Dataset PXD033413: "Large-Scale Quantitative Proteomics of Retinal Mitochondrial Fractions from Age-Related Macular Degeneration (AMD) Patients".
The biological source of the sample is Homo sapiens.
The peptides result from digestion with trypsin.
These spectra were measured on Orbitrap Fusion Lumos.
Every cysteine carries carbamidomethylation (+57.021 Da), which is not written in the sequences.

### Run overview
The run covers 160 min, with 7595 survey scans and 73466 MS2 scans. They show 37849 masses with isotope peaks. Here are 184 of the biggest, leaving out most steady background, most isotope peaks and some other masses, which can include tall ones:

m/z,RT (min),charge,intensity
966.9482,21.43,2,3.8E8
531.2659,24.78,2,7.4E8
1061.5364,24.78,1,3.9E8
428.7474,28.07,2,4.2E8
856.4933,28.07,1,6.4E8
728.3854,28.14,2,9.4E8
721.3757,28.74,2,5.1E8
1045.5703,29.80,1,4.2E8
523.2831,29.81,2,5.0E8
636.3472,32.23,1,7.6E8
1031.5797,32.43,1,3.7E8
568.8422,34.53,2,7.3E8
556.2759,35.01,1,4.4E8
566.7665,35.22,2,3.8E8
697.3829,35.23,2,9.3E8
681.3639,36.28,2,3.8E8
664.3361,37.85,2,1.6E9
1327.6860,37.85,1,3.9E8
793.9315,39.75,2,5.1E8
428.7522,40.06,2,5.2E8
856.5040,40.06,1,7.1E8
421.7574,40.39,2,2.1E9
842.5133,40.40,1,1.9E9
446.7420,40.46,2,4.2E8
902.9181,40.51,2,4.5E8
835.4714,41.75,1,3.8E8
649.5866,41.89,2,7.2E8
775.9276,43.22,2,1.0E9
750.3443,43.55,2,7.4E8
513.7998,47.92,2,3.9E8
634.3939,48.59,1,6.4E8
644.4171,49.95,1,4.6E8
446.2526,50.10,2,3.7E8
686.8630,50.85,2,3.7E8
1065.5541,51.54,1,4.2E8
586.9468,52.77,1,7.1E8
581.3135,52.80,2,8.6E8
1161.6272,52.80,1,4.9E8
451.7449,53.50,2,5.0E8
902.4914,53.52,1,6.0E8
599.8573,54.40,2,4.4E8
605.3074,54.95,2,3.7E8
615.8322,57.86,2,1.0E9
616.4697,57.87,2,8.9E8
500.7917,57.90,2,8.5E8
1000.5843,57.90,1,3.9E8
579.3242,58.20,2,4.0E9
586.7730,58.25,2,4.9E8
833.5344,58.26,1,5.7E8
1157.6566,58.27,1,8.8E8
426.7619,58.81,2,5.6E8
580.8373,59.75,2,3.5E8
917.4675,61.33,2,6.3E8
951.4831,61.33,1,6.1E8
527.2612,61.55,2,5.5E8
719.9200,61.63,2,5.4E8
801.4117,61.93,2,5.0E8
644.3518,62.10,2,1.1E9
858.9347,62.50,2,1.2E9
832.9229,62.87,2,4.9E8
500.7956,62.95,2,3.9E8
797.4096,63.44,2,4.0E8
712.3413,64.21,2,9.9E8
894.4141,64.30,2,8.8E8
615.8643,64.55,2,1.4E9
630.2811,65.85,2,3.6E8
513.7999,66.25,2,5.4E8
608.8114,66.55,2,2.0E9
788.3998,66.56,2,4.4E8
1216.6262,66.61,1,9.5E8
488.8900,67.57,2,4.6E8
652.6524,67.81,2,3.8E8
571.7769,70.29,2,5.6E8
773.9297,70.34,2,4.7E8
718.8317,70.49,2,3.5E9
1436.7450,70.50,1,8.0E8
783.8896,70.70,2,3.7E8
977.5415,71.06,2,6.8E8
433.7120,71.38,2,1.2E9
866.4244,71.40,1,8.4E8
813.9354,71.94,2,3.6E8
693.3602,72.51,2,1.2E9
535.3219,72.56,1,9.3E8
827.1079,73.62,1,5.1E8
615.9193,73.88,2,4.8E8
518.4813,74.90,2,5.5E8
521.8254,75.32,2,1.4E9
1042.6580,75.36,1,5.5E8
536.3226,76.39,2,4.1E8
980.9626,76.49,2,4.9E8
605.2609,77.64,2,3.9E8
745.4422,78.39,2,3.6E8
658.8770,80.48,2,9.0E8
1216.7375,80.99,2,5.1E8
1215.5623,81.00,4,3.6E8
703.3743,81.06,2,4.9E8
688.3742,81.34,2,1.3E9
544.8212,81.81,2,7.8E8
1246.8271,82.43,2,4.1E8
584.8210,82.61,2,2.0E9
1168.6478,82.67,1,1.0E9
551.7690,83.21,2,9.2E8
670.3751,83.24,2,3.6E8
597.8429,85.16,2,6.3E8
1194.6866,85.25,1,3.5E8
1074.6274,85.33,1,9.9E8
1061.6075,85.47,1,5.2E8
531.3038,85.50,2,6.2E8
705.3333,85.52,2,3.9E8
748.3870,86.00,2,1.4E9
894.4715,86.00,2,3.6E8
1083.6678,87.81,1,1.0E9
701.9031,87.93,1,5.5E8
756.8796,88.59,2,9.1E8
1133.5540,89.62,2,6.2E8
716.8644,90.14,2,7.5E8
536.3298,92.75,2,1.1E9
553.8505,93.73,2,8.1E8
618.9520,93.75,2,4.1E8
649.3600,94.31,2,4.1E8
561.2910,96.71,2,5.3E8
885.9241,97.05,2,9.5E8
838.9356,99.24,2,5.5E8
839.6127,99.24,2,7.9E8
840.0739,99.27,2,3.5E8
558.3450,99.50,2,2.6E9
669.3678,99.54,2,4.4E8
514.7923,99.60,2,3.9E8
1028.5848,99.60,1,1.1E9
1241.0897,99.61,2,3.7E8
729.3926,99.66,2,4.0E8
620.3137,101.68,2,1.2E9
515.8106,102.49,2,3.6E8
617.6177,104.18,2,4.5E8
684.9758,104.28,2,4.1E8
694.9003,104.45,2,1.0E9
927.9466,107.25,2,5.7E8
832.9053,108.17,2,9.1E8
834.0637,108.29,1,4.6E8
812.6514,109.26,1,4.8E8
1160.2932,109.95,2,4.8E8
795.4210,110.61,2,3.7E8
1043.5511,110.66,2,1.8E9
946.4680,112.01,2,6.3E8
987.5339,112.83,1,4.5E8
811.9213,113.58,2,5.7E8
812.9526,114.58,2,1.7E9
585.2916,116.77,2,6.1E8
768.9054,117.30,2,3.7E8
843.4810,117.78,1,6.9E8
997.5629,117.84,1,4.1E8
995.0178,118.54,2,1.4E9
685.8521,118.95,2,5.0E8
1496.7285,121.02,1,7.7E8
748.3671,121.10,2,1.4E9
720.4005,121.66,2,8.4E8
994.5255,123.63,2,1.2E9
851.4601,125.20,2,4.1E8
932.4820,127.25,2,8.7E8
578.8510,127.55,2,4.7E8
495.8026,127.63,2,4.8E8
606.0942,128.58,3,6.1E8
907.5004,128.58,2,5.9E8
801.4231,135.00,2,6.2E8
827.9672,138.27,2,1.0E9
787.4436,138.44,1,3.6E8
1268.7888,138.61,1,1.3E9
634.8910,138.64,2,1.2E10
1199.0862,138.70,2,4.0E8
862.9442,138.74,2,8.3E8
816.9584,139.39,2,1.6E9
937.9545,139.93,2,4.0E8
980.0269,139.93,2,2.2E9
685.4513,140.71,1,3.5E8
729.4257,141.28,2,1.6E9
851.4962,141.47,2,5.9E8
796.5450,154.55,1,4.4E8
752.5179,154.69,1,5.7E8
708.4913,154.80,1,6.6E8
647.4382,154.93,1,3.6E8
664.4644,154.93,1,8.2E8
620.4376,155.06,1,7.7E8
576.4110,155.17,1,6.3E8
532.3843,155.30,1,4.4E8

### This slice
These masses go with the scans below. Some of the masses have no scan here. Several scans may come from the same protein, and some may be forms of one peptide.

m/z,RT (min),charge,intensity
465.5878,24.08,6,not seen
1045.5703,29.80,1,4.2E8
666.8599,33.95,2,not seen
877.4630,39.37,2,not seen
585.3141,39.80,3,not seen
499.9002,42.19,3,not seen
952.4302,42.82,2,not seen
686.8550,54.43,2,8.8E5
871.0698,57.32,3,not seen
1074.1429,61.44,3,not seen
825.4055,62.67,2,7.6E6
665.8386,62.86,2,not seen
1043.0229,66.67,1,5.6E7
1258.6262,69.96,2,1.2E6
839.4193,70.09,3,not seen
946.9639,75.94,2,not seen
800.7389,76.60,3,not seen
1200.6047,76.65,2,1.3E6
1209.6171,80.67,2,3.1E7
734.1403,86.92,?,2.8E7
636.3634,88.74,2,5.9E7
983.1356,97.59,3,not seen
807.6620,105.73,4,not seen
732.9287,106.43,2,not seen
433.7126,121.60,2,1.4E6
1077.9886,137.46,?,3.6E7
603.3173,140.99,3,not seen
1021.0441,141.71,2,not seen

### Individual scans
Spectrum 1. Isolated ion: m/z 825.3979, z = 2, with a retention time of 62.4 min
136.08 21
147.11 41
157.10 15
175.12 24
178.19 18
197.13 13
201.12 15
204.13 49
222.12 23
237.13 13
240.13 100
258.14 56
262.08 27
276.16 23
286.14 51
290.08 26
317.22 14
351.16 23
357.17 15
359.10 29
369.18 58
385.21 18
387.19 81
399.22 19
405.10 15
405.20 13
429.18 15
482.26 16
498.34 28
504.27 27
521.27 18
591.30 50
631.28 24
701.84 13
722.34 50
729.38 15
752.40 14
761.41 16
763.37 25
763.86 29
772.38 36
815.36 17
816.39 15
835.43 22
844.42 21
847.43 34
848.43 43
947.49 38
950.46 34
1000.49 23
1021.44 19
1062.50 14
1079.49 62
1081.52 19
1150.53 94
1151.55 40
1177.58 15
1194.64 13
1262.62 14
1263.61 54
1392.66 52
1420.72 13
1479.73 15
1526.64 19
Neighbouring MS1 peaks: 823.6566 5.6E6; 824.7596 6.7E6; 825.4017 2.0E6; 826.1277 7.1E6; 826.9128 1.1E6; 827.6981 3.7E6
Putative IDs:
1. EKELAEDIMSVEEK - 0.99
Protein: Tetratricopeptide repeat protein 19, mitochondrial (TTC19, Q6DKK2)
Annotation:
147.11,y1
240.13,b2-H2O
258.14,b2
276.16,y2
369.18,b3-H2O
387.19,b3
405.20,y3
482.26,b4-H2O
504.27,y4
591.30,y5
722.34,y6
816.39,precursor-H2O 2+
835.43,y7
950.46,y8
1079.49,y9
1150.53,y10
1263.61,y11
1392.66,y12

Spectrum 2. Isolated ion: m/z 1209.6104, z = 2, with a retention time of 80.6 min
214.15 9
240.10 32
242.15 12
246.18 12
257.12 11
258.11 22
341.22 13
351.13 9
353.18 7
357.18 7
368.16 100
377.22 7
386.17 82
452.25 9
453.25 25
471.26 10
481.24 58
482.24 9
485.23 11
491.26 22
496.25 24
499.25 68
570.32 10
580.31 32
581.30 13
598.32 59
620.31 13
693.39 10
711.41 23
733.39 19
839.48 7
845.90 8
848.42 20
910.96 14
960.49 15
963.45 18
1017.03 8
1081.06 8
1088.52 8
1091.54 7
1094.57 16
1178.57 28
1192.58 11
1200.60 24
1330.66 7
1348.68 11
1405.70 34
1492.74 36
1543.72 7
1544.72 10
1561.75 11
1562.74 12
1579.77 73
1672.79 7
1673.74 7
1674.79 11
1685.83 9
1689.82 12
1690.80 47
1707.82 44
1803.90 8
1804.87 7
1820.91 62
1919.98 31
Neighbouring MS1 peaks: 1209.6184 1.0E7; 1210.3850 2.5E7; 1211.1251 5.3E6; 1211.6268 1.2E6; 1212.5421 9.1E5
Putative IDs:
1. EQQIVIQSSGGLSKDDIENMVK - 0.99
Protein: Stress-70 protein, mitochondrial (HSPA9, P38646)
Annotation:
214.15,internal QI-CO
240.10,b2-H2O
242.15,internal QI
246.18,y2
257.12,internal QQ
258.11,b2
341.22,internal QIV
357.18,internal IEN
368.16,b3-H2O
377.22,y3
386.17,b3
471.26,a4
481.24,b4-H2O
491.26,y4
499.25,b4
570.32,a5
580.31,b5-H2O
581.30,b5-NH3
598.32,b5
620.31,y5
693.39,b6-H2O
711.41,b6
733.39,y6
845.90,y16-NH3 2+
848.42,y7
910.96,y17 2+
960.49,y18 2+
963.45,y8
1017.03,y19 2+
1081.06,y20 2+
1091.54,y9
1178.57,y10
1200.60,precursor-H2O 2+
1330.66,y12-H2O
1348.68,y12
1405.70,y13
1492.74,y14
1561.75,y15-H2O
1562.74,y15-NH3
1579.77,y15
1685.83,b16
1689.82,y16-H2O
1690.80,y16-NH3
1707.82,y16
1803.90,y17-NH3
1820.91,y17
1919.98,y18

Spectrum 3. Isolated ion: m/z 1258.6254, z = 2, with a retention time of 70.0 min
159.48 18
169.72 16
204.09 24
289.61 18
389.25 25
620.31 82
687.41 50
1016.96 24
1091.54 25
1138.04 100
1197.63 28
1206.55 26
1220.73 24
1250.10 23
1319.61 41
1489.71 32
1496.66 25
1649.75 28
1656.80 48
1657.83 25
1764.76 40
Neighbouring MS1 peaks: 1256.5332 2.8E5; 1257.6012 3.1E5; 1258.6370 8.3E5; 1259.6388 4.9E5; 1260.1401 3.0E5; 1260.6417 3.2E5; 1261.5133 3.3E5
Putative IDs:
1. KIPSLNVDCAVLDCEDGVAANKK - 0.90
Protein: Citramalyl-CoA lyase, mitochondrial (CLYBL, Q8N0X4)
Annotation:
389.25,y3
687.41,y7
1138.04,y21 2+
1197.63,b11
1206.55,y11
1250.10,precursor-NH3 2+
1319.61,y12
1489.71,y14
1649.75,y15
1764.76,y16

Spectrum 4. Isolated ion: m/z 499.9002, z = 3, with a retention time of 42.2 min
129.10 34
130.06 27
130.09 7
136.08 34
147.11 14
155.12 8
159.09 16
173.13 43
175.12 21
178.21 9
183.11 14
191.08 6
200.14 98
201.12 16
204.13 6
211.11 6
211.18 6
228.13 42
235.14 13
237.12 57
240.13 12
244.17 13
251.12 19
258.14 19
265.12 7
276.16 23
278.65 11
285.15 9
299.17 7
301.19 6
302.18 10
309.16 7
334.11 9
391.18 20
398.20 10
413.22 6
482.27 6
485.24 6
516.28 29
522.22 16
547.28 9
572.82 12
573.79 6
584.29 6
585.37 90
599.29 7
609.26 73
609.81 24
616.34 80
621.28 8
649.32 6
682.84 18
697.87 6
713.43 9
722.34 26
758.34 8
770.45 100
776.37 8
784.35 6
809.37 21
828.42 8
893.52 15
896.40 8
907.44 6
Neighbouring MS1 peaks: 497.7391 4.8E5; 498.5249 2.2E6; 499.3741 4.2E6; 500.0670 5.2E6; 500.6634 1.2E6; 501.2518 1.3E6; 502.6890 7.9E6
Putative IDs:
1. EKASWSSLSMDEK - 0.99
Protein: Cytochrome c oxidase subunit 4 isoform 1, mitochondrial (COX4I1, P13073)
Annotation:
129.10,y1-H2O
130.09,y1-NH3
147.11,y1
159.09,immonium W
240.13,b2-H2O
258.14,b2
276.16,y2
334.11,internal SMD
391.18,y3
398.20,b4-H2O
522.22,y4
584.29,b5-H2O
609.26,y5
722.34,y6
758.34,b7-H2O
809.37,y7
896.40,y8
Likely interfering peptide: NLGQPVTLR (2+), giving y1 175.12, b2 228.13, b3 285.15, b4 413.22, y5 585.37, y6 713.43, y7 770.45

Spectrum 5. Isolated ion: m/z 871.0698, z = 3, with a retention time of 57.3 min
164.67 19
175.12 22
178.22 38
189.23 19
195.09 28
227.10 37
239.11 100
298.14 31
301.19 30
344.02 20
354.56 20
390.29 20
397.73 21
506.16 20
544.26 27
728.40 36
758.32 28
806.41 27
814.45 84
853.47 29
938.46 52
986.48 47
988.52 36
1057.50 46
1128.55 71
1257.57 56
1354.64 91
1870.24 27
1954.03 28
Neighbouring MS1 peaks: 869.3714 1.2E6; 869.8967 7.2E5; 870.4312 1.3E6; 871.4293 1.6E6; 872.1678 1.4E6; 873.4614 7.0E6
Putative IDs:
1. THTDSSEKELEPEAAEEALENGPK - 0.90
Protein: Golgi resident protein GCP60 (ACBD3, Q9H3P7)
Annotation:
227.10,internal EP
239.11,b2
298.14,internal PEA
301.19,y3
544.26,y5
728.40,y7
986.48,y9
1057.50,y10
1128.55,y11
1257.57,b11
1354.64,y13

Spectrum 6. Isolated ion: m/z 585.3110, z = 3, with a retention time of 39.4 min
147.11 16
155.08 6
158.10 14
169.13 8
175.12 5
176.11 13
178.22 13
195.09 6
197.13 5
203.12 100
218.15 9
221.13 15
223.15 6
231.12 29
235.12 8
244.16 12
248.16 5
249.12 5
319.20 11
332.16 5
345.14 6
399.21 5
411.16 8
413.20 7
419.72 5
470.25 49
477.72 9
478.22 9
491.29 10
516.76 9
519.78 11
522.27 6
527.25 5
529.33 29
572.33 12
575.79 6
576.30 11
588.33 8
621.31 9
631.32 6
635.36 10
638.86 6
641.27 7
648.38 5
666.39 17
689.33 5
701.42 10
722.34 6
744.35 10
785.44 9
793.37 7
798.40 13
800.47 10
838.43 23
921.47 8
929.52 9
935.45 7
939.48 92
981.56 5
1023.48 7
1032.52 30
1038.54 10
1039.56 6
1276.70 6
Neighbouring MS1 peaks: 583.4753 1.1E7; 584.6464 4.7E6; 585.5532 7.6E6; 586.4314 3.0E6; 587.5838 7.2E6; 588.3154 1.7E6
Putative IDs:
1. GPEGHPLHEVLLEQAK - 0.90
Protein: Complex I intermediate-associated protein 30, mitochondrial (NDUFAF1, Q9Y375)
Annotation:
147.11,y1
155.08,b2
218.15,y2
413.20,b8 2+
477.72,b9 2+
527.25,b10 2+
588.33,y5
638.86,y11 2+
701.42,y6
929.52,y8
1276.70,y11

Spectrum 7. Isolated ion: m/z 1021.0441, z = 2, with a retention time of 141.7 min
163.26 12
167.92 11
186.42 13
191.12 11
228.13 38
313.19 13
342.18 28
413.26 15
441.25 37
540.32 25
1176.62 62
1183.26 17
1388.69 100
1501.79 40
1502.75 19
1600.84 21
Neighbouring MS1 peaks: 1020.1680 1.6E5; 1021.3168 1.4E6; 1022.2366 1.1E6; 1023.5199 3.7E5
Putative IDs:
1. NLNVVIPDPDILTFDLDK - 0.90
Protein: Protein phosphatase 1L (PPM1L, Q5SGD2)
Annotation:
228.13,b2
313.19,internal NVV
342.18,b3
441.25,b4
540.32,b5
1176.62,y10
1388.69,y12
1501.79,y13
1600.84,y14

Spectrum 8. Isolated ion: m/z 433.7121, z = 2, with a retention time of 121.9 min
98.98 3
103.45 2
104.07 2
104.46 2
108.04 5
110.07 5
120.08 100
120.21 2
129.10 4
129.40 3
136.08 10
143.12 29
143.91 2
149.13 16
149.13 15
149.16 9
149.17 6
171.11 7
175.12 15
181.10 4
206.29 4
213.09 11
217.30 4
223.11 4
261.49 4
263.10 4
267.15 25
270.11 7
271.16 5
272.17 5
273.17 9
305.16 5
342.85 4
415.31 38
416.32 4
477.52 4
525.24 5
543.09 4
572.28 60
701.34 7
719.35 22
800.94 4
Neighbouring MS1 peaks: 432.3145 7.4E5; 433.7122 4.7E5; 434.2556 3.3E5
Putative IDs: not identified

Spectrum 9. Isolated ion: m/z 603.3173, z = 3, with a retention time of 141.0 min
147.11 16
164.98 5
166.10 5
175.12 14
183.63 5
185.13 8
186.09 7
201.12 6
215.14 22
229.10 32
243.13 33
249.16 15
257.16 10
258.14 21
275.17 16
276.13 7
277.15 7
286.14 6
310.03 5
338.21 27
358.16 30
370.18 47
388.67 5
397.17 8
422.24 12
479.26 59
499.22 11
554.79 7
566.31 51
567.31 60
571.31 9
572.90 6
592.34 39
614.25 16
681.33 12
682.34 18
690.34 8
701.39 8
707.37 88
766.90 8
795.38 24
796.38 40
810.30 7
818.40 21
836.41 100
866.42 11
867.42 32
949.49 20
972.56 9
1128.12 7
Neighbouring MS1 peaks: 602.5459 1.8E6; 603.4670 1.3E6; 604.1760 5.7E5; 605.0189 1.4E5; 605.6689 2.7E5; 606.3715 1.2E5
Putative IDs:
1. NRWKCILEDLGFQK via the M+1 peak - 0.99
Protein: Melanoregulin (MREG, Q8N565)
Annotation:
147.11,y1
215.14,internal LE-CO
243.13,internal LE
257.16,y2-H2O
258.14,y2-NH3
275.17,y2
276.13,internal FQ
286.14,internal DLG
358.16,internal LED
422.24,y3
479.26,y4
567.31,b4-H2O
592.34,y5
690.34,y6-NH3
707.37,y6
766.90,b12 2+
818.40,y7-H2O
836.41,y7
949.49,y8

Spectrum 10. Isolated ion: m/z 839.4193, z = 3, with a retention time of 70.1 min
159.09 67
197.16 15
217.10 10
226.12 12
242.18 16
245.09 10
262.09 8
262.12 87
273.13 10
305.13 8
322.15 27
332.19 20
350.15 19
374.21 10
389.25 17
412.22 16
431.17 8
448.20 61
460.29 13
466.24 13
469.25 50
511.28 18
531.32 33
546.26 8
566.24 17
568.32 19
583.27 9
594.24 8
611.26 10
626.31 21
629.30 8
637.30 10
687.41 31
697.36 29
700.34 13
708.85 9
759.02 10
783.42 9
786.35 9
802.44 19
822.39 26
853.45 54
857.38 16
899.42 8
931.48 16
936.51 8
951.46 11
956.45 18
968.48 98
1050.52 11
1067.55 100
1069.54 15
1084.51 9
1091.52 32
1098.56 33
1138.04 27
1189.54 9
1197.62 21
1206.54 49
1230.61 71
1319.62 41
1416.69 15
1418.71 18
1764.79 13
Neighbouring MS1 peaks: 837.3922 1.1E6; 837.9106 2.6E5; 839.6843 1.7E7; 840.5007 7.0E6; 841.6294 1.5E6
The same neutral mass as scan 3, in a different charge state and at about the same time. Recurring here: scan 3's b11, y3, y7, y11, y12, y16 and y21 2+.
Putative IDs:
1. KIPSLNVDCAVLDCEDGVAANKK - 0.99
Protein: Citramalyl-CoA lyase, mitochondrial (CLYBL, Q8N0X4)
Annotation:
242.18,b2
389.25,y3
412.22,internal PSLN
460.29,y4
466.24,y9 2+
511.28,internal PSLNV
531.32,y5
546.26,y10 2+
626.31,internal PSLNVD
687.41,y7
802.44,y8
931.48,y9
1091.52,y10
1098.56,b10
1138.04,y21 2+
1197.62,b11
1206.54,y11
1319.62,y12
1418.71,y13
1764.79,y16
Likely interfering peptide: FNWYVDGVEVHNAK (2+), giving b2 262.12, y3 332.19, b3 448.20, y4 469.25, y5 568.32, b4 611.26, y6 697.36, y8 853.45, y9 968.48, y10 1067.55, y11 1230.61, y12 1416.69

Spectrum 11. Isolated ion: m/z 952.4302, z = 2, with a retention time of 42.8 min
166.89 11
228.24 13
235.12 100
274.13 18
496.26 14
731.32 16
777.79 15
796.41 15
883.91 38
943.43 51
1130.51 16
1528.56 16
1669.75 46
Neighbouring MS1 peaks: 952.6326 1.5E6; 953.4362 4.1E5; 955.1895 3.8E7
Putative IDs:
1. HPGLGEYAACQSHAFMK - 0.60
Protein: Transmembrane protein 141 (TMEM141, Q96I45), if the peptide is right
Annotation:
235.12,b2
274.13,b3-H2O
496.26,y4
731.32,b14-H2O 2+
883.91,y16 2+
943.43,precursor-H2O 2+
1669.75,y15

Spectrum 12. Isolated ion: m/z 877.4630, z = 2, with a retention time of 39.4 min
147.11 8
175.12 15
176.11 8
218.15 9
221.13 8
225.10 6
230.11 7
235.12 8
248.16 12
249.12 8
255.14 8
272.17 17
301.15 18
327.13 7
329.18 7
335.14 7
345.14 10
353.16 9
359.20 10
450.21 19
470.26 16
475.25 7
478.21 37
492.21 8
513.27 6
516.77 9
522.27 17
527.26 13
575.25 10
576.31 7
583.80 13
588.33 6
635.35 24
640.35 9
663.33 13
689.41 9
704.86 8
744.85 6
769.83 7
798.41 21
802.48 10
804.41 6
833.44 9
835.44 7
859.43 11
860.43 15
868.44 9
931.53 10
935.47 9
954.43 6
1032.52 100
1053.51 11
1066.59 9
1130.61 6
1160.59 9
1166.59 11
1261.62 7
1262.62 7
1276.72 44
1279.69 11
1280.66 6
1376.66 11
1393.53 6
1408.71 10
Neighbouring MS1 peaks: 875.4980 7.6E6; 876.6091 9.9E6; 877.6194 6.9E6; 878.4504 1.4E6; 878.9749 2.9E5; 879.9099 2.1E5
The same neutral mass as scan 6, in a different charge state and at about the same time. Shared peaks include scan 6's b10 2+, y1, y2, y5 and y11.
Putative IDs:
1. GPEGHPLHEVLLEQAK - 0.99
Protein: Complex I intermediate-associated protein 30, mitochondrial (NDUFAF1, Q9Y375)
Annotation:
147.11,y1
218.15,y2
329.18,y3-NH3
450.21,a5
475.25,y4
478.21,b5
527.26,b10 2+
575.25,b6
576.31,internal PLHEV
583.80,b11 2+
588.33,y5
640.35,b12 2+
704.86,b13 2+
804.41,b15 2+
954.43,b9
1053.51,b10
1066.59,y9
1166.59,b11
1276.72,y11
1279.69,b12
1408.71,b13

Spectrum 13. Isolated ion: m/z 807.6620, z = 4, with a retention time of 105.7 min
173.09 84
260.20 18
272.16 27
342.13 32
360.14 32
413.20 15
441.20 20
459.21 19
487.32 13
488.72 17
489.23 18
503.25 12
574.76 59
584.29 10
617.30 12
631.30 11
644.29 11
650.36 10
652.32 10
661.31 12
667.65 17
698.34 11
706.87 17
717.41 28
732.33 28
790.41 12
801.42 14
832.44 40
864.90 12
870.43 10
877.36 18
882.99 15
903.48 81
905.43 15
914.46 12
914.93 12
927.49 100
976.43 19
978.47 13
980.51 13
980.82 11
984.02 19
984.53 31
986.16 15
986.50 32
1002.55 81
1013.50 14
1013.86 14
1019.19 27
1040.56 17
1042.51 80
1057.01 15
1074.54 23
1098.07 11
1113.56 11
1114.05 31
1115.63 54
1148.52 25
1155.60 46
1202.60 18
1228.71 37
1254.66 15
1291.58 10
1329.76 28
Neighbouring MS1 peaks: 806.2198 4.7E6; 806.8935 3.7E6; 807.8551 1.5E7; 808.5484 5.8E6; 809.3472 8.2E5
Putative IDs:
1. TAVID(-h2o)HHNYDISDLGQHTLIVADTENLLK - 0.70
2. TAVIDHHNYD(-h2o)ISDLGQHTLIVADTENLLK - 0.10
Protein: Dolichyl-diphosphooligosaccharide--protein glycosyltransferase 48 kDa subunit (DDOST, P39656)
Annotation under the best match:
173.09,b2
260.20,y2
272.16,b3
487.32,y4
574.76,b10 2+
631.30,b11 2+
717.41,y6
732.33,b13 2+
832.44,y7
870.43,b8
882.99,y16 2+
903.48,y8
984.02,y18 2+
984.53,y9-H2O
986.16,y26 3+
986.50,y26 3+ iso1
1002.55,y9
1019.19,y27 3+
1040.56,y19 2+
1057.01,b19 2+
1098.07,y20 2+
1113.56,b20 2+
1115.63,y10
1148.52,b10
1228.71,y11
1329.76,y12

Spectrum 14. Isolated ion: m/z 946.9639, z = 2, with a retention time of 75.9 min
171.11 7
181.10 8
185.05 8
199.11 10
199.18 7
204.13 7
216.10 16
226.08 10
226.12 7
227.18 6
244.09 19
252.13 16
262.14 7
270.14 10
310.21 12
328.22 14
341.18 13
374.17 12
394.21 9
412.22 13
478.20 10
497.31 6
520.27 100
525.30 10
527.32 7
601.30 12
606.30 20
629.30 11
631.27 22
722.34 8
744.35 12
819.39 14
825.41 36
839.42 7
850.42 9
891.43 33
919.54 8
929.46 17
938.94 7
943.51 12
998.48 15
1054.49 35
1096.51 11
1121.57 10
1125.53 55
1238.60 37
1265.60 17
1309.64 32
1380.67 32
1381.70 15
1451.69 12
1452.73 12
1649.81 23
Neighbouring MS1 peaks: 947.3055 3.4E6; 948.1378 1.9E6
Putative IDs:
1. NEPTAAALAYGLDKSEDK - 0.90
Protein: Stress-70 protein, mitochondrial (HSPA9, P38646)
Annotation:
216.10,a2
226.08,b2-H2O
244.09,b2
252.13,internal PTA-H2O
262.14,y2
270.14,internal PTA
478.20,y4
606.30,y5
825.41,y16 2+
839.42,b9
891.43,y8
1054.49,y9
1125.53,y10
1238.60,y11
1309.64,y12
1380.67,y13
1649.81,y16

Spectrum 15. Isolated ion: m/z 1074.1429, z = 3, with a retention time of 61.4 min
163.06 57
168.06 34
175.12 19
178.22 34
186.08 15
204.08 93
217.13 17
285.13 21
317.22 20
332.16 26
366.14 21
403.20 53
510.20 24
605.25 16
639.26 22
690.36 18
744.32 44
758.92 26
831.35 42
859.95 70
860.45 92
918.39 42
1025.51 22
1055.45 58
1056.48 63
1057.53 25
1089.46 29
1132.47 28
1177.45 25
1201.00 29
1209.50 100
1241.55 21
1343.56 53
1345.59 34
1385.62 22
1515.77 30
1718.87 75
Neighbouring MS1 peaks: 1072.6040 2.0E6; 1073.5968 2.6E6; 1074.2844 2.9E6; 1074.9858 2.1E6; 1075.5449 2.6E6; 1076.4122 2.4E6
Putative IDs:
1. AAQSPFSIPNSSSGPYGSQDSVHSSPEDGGGGR via the M+1 peak - 0.90
Protein: E3 ubiquitin-protein ligase ZNRF2 (ZNRF2, Q8NHG8)
Annotation:
175.12,y1
332.16,internal SPF
403.20,y5
744.32,y8
831.35,y9
918.39,y10
1055.45,y11
1201.00,y25-NH3 2+
1209.50,y25 2+
1241.55,y13

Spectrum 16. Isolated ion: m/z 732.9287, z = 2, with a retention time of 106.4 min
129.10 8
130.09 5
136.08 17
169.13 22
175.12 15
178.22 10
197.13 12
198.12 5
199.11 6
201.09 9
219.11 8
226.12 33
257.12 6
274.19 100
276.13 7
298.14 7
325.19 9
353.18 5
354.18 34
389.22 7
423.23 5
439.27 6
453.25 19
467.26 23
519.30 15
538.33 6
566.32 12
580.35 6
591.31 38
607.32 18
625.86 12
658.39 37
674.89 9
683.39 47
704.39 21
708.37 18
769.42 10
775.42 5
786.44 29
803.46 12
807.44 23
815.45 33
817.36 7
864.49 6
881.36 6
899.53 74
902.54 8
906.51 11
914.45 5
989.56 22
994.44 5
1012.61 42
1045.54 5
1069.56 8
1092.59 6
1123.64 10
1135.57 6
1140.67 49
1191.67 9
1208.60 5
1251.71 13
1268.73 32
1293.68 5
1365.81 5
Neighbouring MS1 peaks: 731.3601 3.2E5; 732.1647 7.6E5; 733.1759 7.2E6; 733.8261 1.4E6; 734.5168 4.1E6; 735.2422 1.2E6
Putative IDs:
1. VPQQILQGLVDVR - 0.99
Protein: Monoacylglycerol lipase ABHD6 (ABHD6, Q9BV23)
Annotation:
169.13,a2
175.12,y1
197.13,b2
198.12,internal PQ-CO
226.12,internal PQ
257.12,internal QQ
274.19,y2
325.19,b3
354.18,internal PQQ
389.22,y3
453.25,b4
467.26,internal PQQI
538.33,a5
566.32,b5
580.35,internal PQQIL
625.86,y11-H2O 2+
658.39,y6
674.89,y12-NH3 2+
683.39,y12 2+
769.42,y7-NH3
786.44,y7
864.49,b8
899.53,y8
1012.61,y9
1123.64,y10-NH3
1140.67,y10
1191.67,b11
1251.71,y11-NH3
1268.73,y11

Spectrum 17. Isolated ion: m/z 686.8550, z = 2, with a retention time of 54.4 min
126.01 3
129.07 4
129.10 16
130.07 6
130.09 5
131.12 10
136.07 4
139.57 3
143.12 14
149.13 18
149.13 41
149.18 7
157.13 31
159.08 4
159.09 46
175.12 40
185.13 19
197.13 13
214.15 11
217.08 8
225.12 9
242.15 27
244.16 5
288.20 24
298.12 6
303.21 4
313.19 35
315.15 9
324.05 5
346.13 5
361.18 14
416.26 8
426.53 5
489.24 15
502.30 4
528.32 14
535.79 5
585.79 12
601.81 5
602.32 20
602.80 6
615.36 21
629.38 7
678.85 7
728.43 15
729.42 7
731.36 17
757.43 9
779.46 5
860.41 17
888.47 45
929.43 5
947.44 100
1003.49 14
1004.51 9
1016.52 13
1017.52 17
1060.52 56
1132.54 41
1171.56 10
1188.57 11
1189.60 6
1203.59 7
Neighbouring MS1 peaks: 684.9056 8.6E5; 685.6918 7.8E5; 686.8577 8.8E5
Putative IDs:
1. ALQISEEIQGER - 0.99
Protein: Tetratricopeptide repeat protein 19, mitochondrial (TTC19, Q6DKK2)
Annotation:
157.13,a2
175.12,y1
185.13,b2
214.15,internal LQ-CO
217.08,internal SE
242.15,internal LQ
313.19,b3
346.13,internal SEE
361.18,y3
489.24,y4
585.79,y10-H2O 2+
602.32,y5
731.36,y6
860.41,y7
929.43,y8-H2O
947.44,y8
1060.52,y9
1171.56,y10-NH3
1188.57,y10

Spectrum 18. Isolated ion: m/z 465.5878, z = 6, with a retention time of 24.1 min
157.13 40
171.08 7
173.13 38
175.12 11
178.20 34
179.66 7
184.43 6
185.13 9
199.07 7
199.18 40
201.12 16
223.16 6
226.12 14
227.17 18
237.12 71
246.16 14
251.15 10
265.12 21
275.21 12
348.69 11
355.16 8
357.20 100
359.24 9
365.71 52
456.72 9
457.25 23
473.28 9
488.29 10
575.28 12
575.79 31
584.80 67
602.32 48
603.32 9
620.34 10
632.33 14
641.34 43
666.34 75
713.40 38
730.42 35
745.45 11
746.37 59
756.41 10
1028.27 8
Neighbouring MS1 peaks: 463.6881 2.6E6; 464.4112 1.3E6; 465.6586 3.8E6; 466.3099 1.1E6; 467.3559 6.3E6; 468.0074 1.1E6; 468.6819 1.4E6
Putative IDs:
1. QVSSLSSGVIQEALATNMKLKQDIAR via the M+1 peak - 0.35
2. QVSSLSSGVIQEALATN(deam)MKLKQDIAR - 0.15
3. QVSSLSSGVIQ(deam)EALATNMKLKQDIAR - 0.05
Protein: Microtubule-actin cross-linking factor 1, isoforms 1/2/3/4/5 (MACF1, Q9UPN3), if the peptide is right
Annotation under the best match:
175.12,y1
246.16,y2
357.20,y6-NH3 2+
359.24,y3
365.71,y6 2+
602.32,b6
713.40,y6-NH3
730.42,y6
746.37,b8

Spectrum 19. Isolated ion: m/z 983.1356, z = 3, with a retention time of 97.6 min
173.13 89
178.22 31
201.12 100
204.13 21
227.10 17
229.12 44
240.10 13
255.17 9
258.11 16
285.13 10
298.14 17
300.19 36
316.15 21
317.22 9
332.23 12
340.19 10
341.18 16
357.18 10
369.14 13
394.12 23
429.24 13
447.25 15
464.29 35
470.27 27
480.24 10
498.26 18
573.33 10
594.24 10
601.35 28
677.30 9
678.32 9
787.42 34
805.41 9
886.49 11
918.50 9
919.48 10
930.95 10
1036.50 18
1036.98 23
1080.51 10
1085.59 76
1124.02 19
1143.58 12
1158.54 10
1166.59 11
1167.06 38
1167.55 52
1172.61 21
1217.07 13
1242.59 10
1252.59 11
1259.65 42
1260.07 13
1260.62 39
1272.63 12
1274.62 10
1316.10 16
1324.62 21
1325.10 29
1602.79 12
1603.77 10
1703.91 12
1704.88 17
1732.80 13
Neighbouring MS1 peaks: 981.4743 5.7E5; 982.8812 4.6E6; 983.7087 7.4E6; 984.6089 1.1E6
Putative IDs:
1. SLVESVSSSPNKESN(deam)EEEQVWHFLGK - 0.90
Protein: Inorganic pyrophosphatase 2, mitochondrial (PPA2, Q9H2U2)
Annotation:
173.13,a2
201.12,b2
204.13,y2
229.12,internal VE
240.10,internal EQ-H2O
258.11,internal EQ
285.13,internal HF
298.14,internal VES-H2O
300.19,b3
316.15,internal VES
317.22,y3
357.18,internal EQV
429.24,b4
447.25,y4-NH3
464.29,y4
498.26,b5-H2O
601.35,y5
787.42,y6
886.49,y7
930.95,y15 2+
1036.50,y17 2+
1143.58,y9
1158.54,y20-NH3 2+
1260.07,y22 2+
1272.63,y10
1316.10,b23 2+
1324.62,y23 2+
1603.77,y13
1732.80,y14

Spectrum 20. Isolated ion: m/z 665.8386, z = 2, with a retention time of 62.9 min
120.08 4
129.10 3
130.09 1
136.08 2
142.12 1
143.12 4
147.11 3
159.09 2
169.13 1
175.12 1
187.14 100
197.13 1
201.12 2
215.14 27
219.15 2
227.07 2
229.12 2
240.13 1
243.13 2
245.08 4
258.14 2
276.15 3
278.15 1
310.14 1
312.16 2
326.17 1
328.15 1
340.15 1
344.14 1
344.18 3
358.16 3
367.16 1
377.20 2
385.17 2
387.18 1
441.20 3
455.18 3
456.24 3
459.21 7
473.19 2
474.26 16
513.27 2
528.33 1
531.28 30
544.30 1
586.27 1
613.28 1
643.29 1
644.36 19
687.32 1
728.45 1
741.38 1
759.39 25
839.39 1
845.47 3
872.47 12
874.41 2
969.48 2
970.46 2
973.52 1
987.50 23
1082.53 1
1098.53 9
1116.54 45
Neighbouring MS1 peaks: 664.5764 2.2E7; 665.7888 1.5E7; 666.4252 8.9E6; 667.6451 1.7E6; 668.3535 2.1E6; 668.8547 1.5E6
Putative IDs:
1. TLEDIDLGPTEK - 0.99
Protein: Citramalyl-CoA lyase, mitochondrial (CLYBL, Q8N0X4)
Annotation:
129.10,y1-H2O
130.09,y1-NH3
147.11,y1
187.14,a2
197.13,b2-H2O
201.12,internal DI-CO
215.14,b2
227.07,internal ED-H2O
229.12,internal DI
243.13,internal LE
245.08,internal ED
258.14,y2-H2O
276.15,y2
310.14,internal PTE-H2O
326.17,b3-H2O
328.15,internal PTE
340.15,internal LED-H2O
344.18,b3
358.16,internal LED
377.20,y3
385.17,internal GPTE
441.20,b4-H2O
456.24,y4-H2O
459.21,b4
473.19,internal EDID
474.26,y4
513.27,y5-H2O
531.28,y5
644.36,y6
687.32,b6
741.38,y7-H2O
759.39,y7
872.47,y8
969.48,y9-H2O
987.50,y9
1098.53,y10-H2O
1116.54,y10

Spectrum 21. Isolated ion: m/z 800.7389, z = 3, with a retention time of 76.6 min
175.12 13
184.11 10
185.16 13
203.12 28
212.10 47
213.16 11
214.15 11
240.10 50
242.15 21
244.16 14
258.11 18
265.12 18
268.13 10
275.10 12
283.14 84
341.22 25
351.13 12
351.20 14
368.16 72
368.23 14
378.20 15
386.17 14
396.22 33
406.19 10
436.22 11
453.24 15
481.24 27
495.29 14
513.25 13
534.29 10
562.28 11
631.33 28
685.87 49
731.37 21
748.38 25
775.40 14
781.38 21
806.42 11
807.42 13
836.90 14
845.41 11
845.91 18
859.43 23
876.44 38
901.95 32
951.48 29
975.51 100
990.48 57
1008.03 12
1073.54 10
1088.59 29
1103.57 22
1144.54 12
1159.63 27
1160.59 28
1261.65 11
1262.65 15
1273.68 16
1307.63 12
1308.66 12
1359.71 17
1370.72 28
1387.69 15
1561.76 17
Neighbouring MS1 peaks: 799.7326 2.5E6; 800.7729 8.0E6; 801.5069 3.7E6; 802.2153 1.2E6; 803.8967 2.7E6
Putative IDs:
1. EQQIVIQSSGGLSKD(-h2o)DIENMVK - 0.15
2. EQQIVIQSSGGLSKDD(-h2o)IENMVK - 0.15
Protein: Stress-70 protein, mitochondrial (HSPA9, P38646), if the peptide is right
Annotation under the best match:
240.10,b2-H2O
258.11,b2
341.22,internal QIV
368.16,b3-H2O
386.17,b3
481.24,b4-H2O
781.38,y15 2+
836.90,y16-NH3 2+
845.41,y16 2+
845.91,y16 2+ iso1
901.95,y17 2+
951.48,y18 2+
1008.03,y19 2+
1073.54,y9
1387.69,y13
1561.76,y15

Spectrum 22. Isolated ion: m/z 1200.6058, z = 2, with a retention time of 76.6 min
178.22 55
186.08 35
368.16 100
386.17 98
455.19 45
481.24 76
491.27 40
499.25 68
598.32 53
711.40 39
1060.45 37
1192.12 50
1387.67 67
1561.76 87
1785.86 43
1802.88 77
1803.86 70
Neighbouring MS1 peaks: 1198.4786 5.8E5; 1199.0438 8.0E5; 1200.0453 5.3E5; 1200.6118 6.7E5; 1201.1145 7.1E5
Putative IDs:
1. EQQIVIQSSGGLSKD(-h2o)DIENMVK - 0.15
2. EQQIVIQSSGGLSKDD(-h2o)IENMVK - 0.15
3. EQQIVIQSSGGLS(-h2o)KDDIENMVK - 0.05
Protein: Stress-70 protein, mitochondrial (HSPA9, P38646), if the peptide is right
Annotation under the best match:
368.16,b3-H2O
386.17,b3
481.24,b4-H2O
491.27,y4
499.25,b4
598.32,b5
711.40,b6
1192.12,precursor-NH3 2+
1387.67,y13
1561.76,y15
1785.86,y17-NH3
1802.88,y17

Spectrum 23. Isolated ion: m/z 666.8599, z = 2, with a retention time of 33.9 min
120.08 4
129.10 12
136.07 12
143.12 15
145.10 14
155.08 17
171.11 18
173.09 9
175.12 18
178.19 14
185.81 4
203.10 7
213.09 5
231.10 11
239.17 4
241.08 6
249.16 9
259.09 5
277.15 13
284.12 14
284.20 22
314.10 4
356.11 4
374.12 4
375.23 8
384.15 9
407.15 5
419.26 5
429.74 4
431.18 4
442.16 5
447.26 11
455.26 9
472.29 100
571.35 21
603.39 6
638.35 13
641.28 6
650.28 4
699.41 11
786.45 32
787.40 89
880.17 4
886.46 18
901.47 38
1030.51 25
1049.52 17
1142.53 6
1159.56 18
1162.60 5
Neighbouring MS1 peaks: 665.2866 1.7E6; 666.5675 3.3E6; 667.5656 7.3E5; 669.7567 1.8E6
Putative IDs:
1. AVLYVPGNDEKK - 0.90
Protein: Citramalyl-CoA lyase, mitochondrial (CLYBL, Q8N0X4)
Annotation:
129.10,y1-H2O
136.07,immonium Y
143.12,a2
171.11,b2
284.20,b3
384.15,internal PGND
419.26,a4
447.26,b4
641.28,internal PGNDEK
787.40,y7
886.46,y8
1049.52,y9
1162.60,y10
Likely interfering peptide: ATEEDSQVPSIR (2+), giving b2 173.09, y1 175.12, y3 375.23, b4 431.18, y4 472.29, y5 571.35, y6 699.41, y7 786.45, y8 901.47, y9 1030.51, y10 1159.56

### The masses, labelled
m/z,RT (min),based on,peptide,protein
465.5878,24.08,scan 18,QVSSLSSGVIQEALATNMKLKQDIAR via the M+1 peak (only a guess),"MACF1, if the peptide is right"
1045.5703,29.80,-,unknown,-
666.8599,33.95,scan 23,AVLYVPGNDEKK,CLYBL
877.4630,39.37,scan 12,GPEGHPLHEVLLEQAK,NDUFAF1
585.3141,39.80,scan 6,GPEGHPLHEVLLEQAK,NDUFAF1
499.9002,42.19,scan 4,EKASWSSLSMDEK,COX4I1
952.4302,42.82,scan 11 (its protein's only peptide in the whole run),HPGLGEYAACQSHAFMK (uncertain),"TMEM141, if the peptide is right (rests on one peptide)"
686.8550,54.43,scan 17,ALQISEEIQGER,TTC19
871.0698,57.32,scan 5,THTDSSEKELEPEAAEEALENGPK,ACBD3
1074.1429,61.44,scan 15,AAQSPFSIPNSSSGPYGSQDSVHSSPEDGGGGR via the M+1 peak,ZNRF2
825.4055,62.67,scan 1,EKELAEDIMSVEEK,TTC19
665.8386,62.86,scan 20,TLEDIDLGPTEK,CLYBL
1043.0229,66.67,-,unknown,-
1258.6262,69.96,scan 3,KIPSLNVDCAVLDCEDGVAANKK,CLYBL
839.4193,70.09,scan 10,KIPSLNVDCAVLDCEDGVAANKK,CLYBL
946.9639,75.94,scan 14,NEPTAAALAYGLDKSEDK,HSPA9
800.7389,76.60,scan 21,EQQIVIQSSGGLSKD(-h2o)DIENMVK (only a guess),"HSPA9, if the peptide is right"
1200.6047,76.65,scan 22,EQQIVIQSSGGLSKD(-h2o)DIENMVK (only a guess),"HSPA9, if the peptide is right"
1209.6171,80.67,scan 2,EQQIVIQSSGGLSKDDIENMVK,HSPA9
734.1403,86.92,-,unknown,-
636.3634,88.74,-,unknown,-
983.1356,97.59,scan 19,SLVESVSSSPNKESN(deam)EEEQVWHFLGK,PPA2
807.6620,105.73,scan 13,TAVID(-h2o)HHNYDISDLGQHTLIVADTENLLK (site uncertain),DDOST
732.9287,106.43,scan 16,VPQQILQGLVDVR,ABHD6
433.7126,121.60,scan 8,unknown,-
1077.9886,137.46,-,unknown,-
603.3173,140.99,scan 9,NRWKCILEDLGFQK via the M+1 peak,MREG
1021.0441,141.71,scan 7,NLNVVIPDPDILTFDLDK,PPM1L

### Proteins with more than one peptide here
- Scans 1 and 17: 2 peptides of Tetratricopeptide repeat protein 19, mitochondrial (TTC19, Q6DKK2). These scans cover residues 216-229 and 263-274 of its 380 residues.
- Scans 2 and 14: 2 peptides of Stress-70 protein, mitochondrial (HSPA9, P38646). These scans cover residues 221-238 and 542-563 of its 679 residues. Scans 21 and 22 may belong here too.
- Scans 3, 10, 20 and 23: 3 peptides of Citramalyl-CoA lyase, mitochondrial (CLYBL, Q8N0X4). These scans cover residues 47-58, 61-83 and 93-104 of its 340 residues.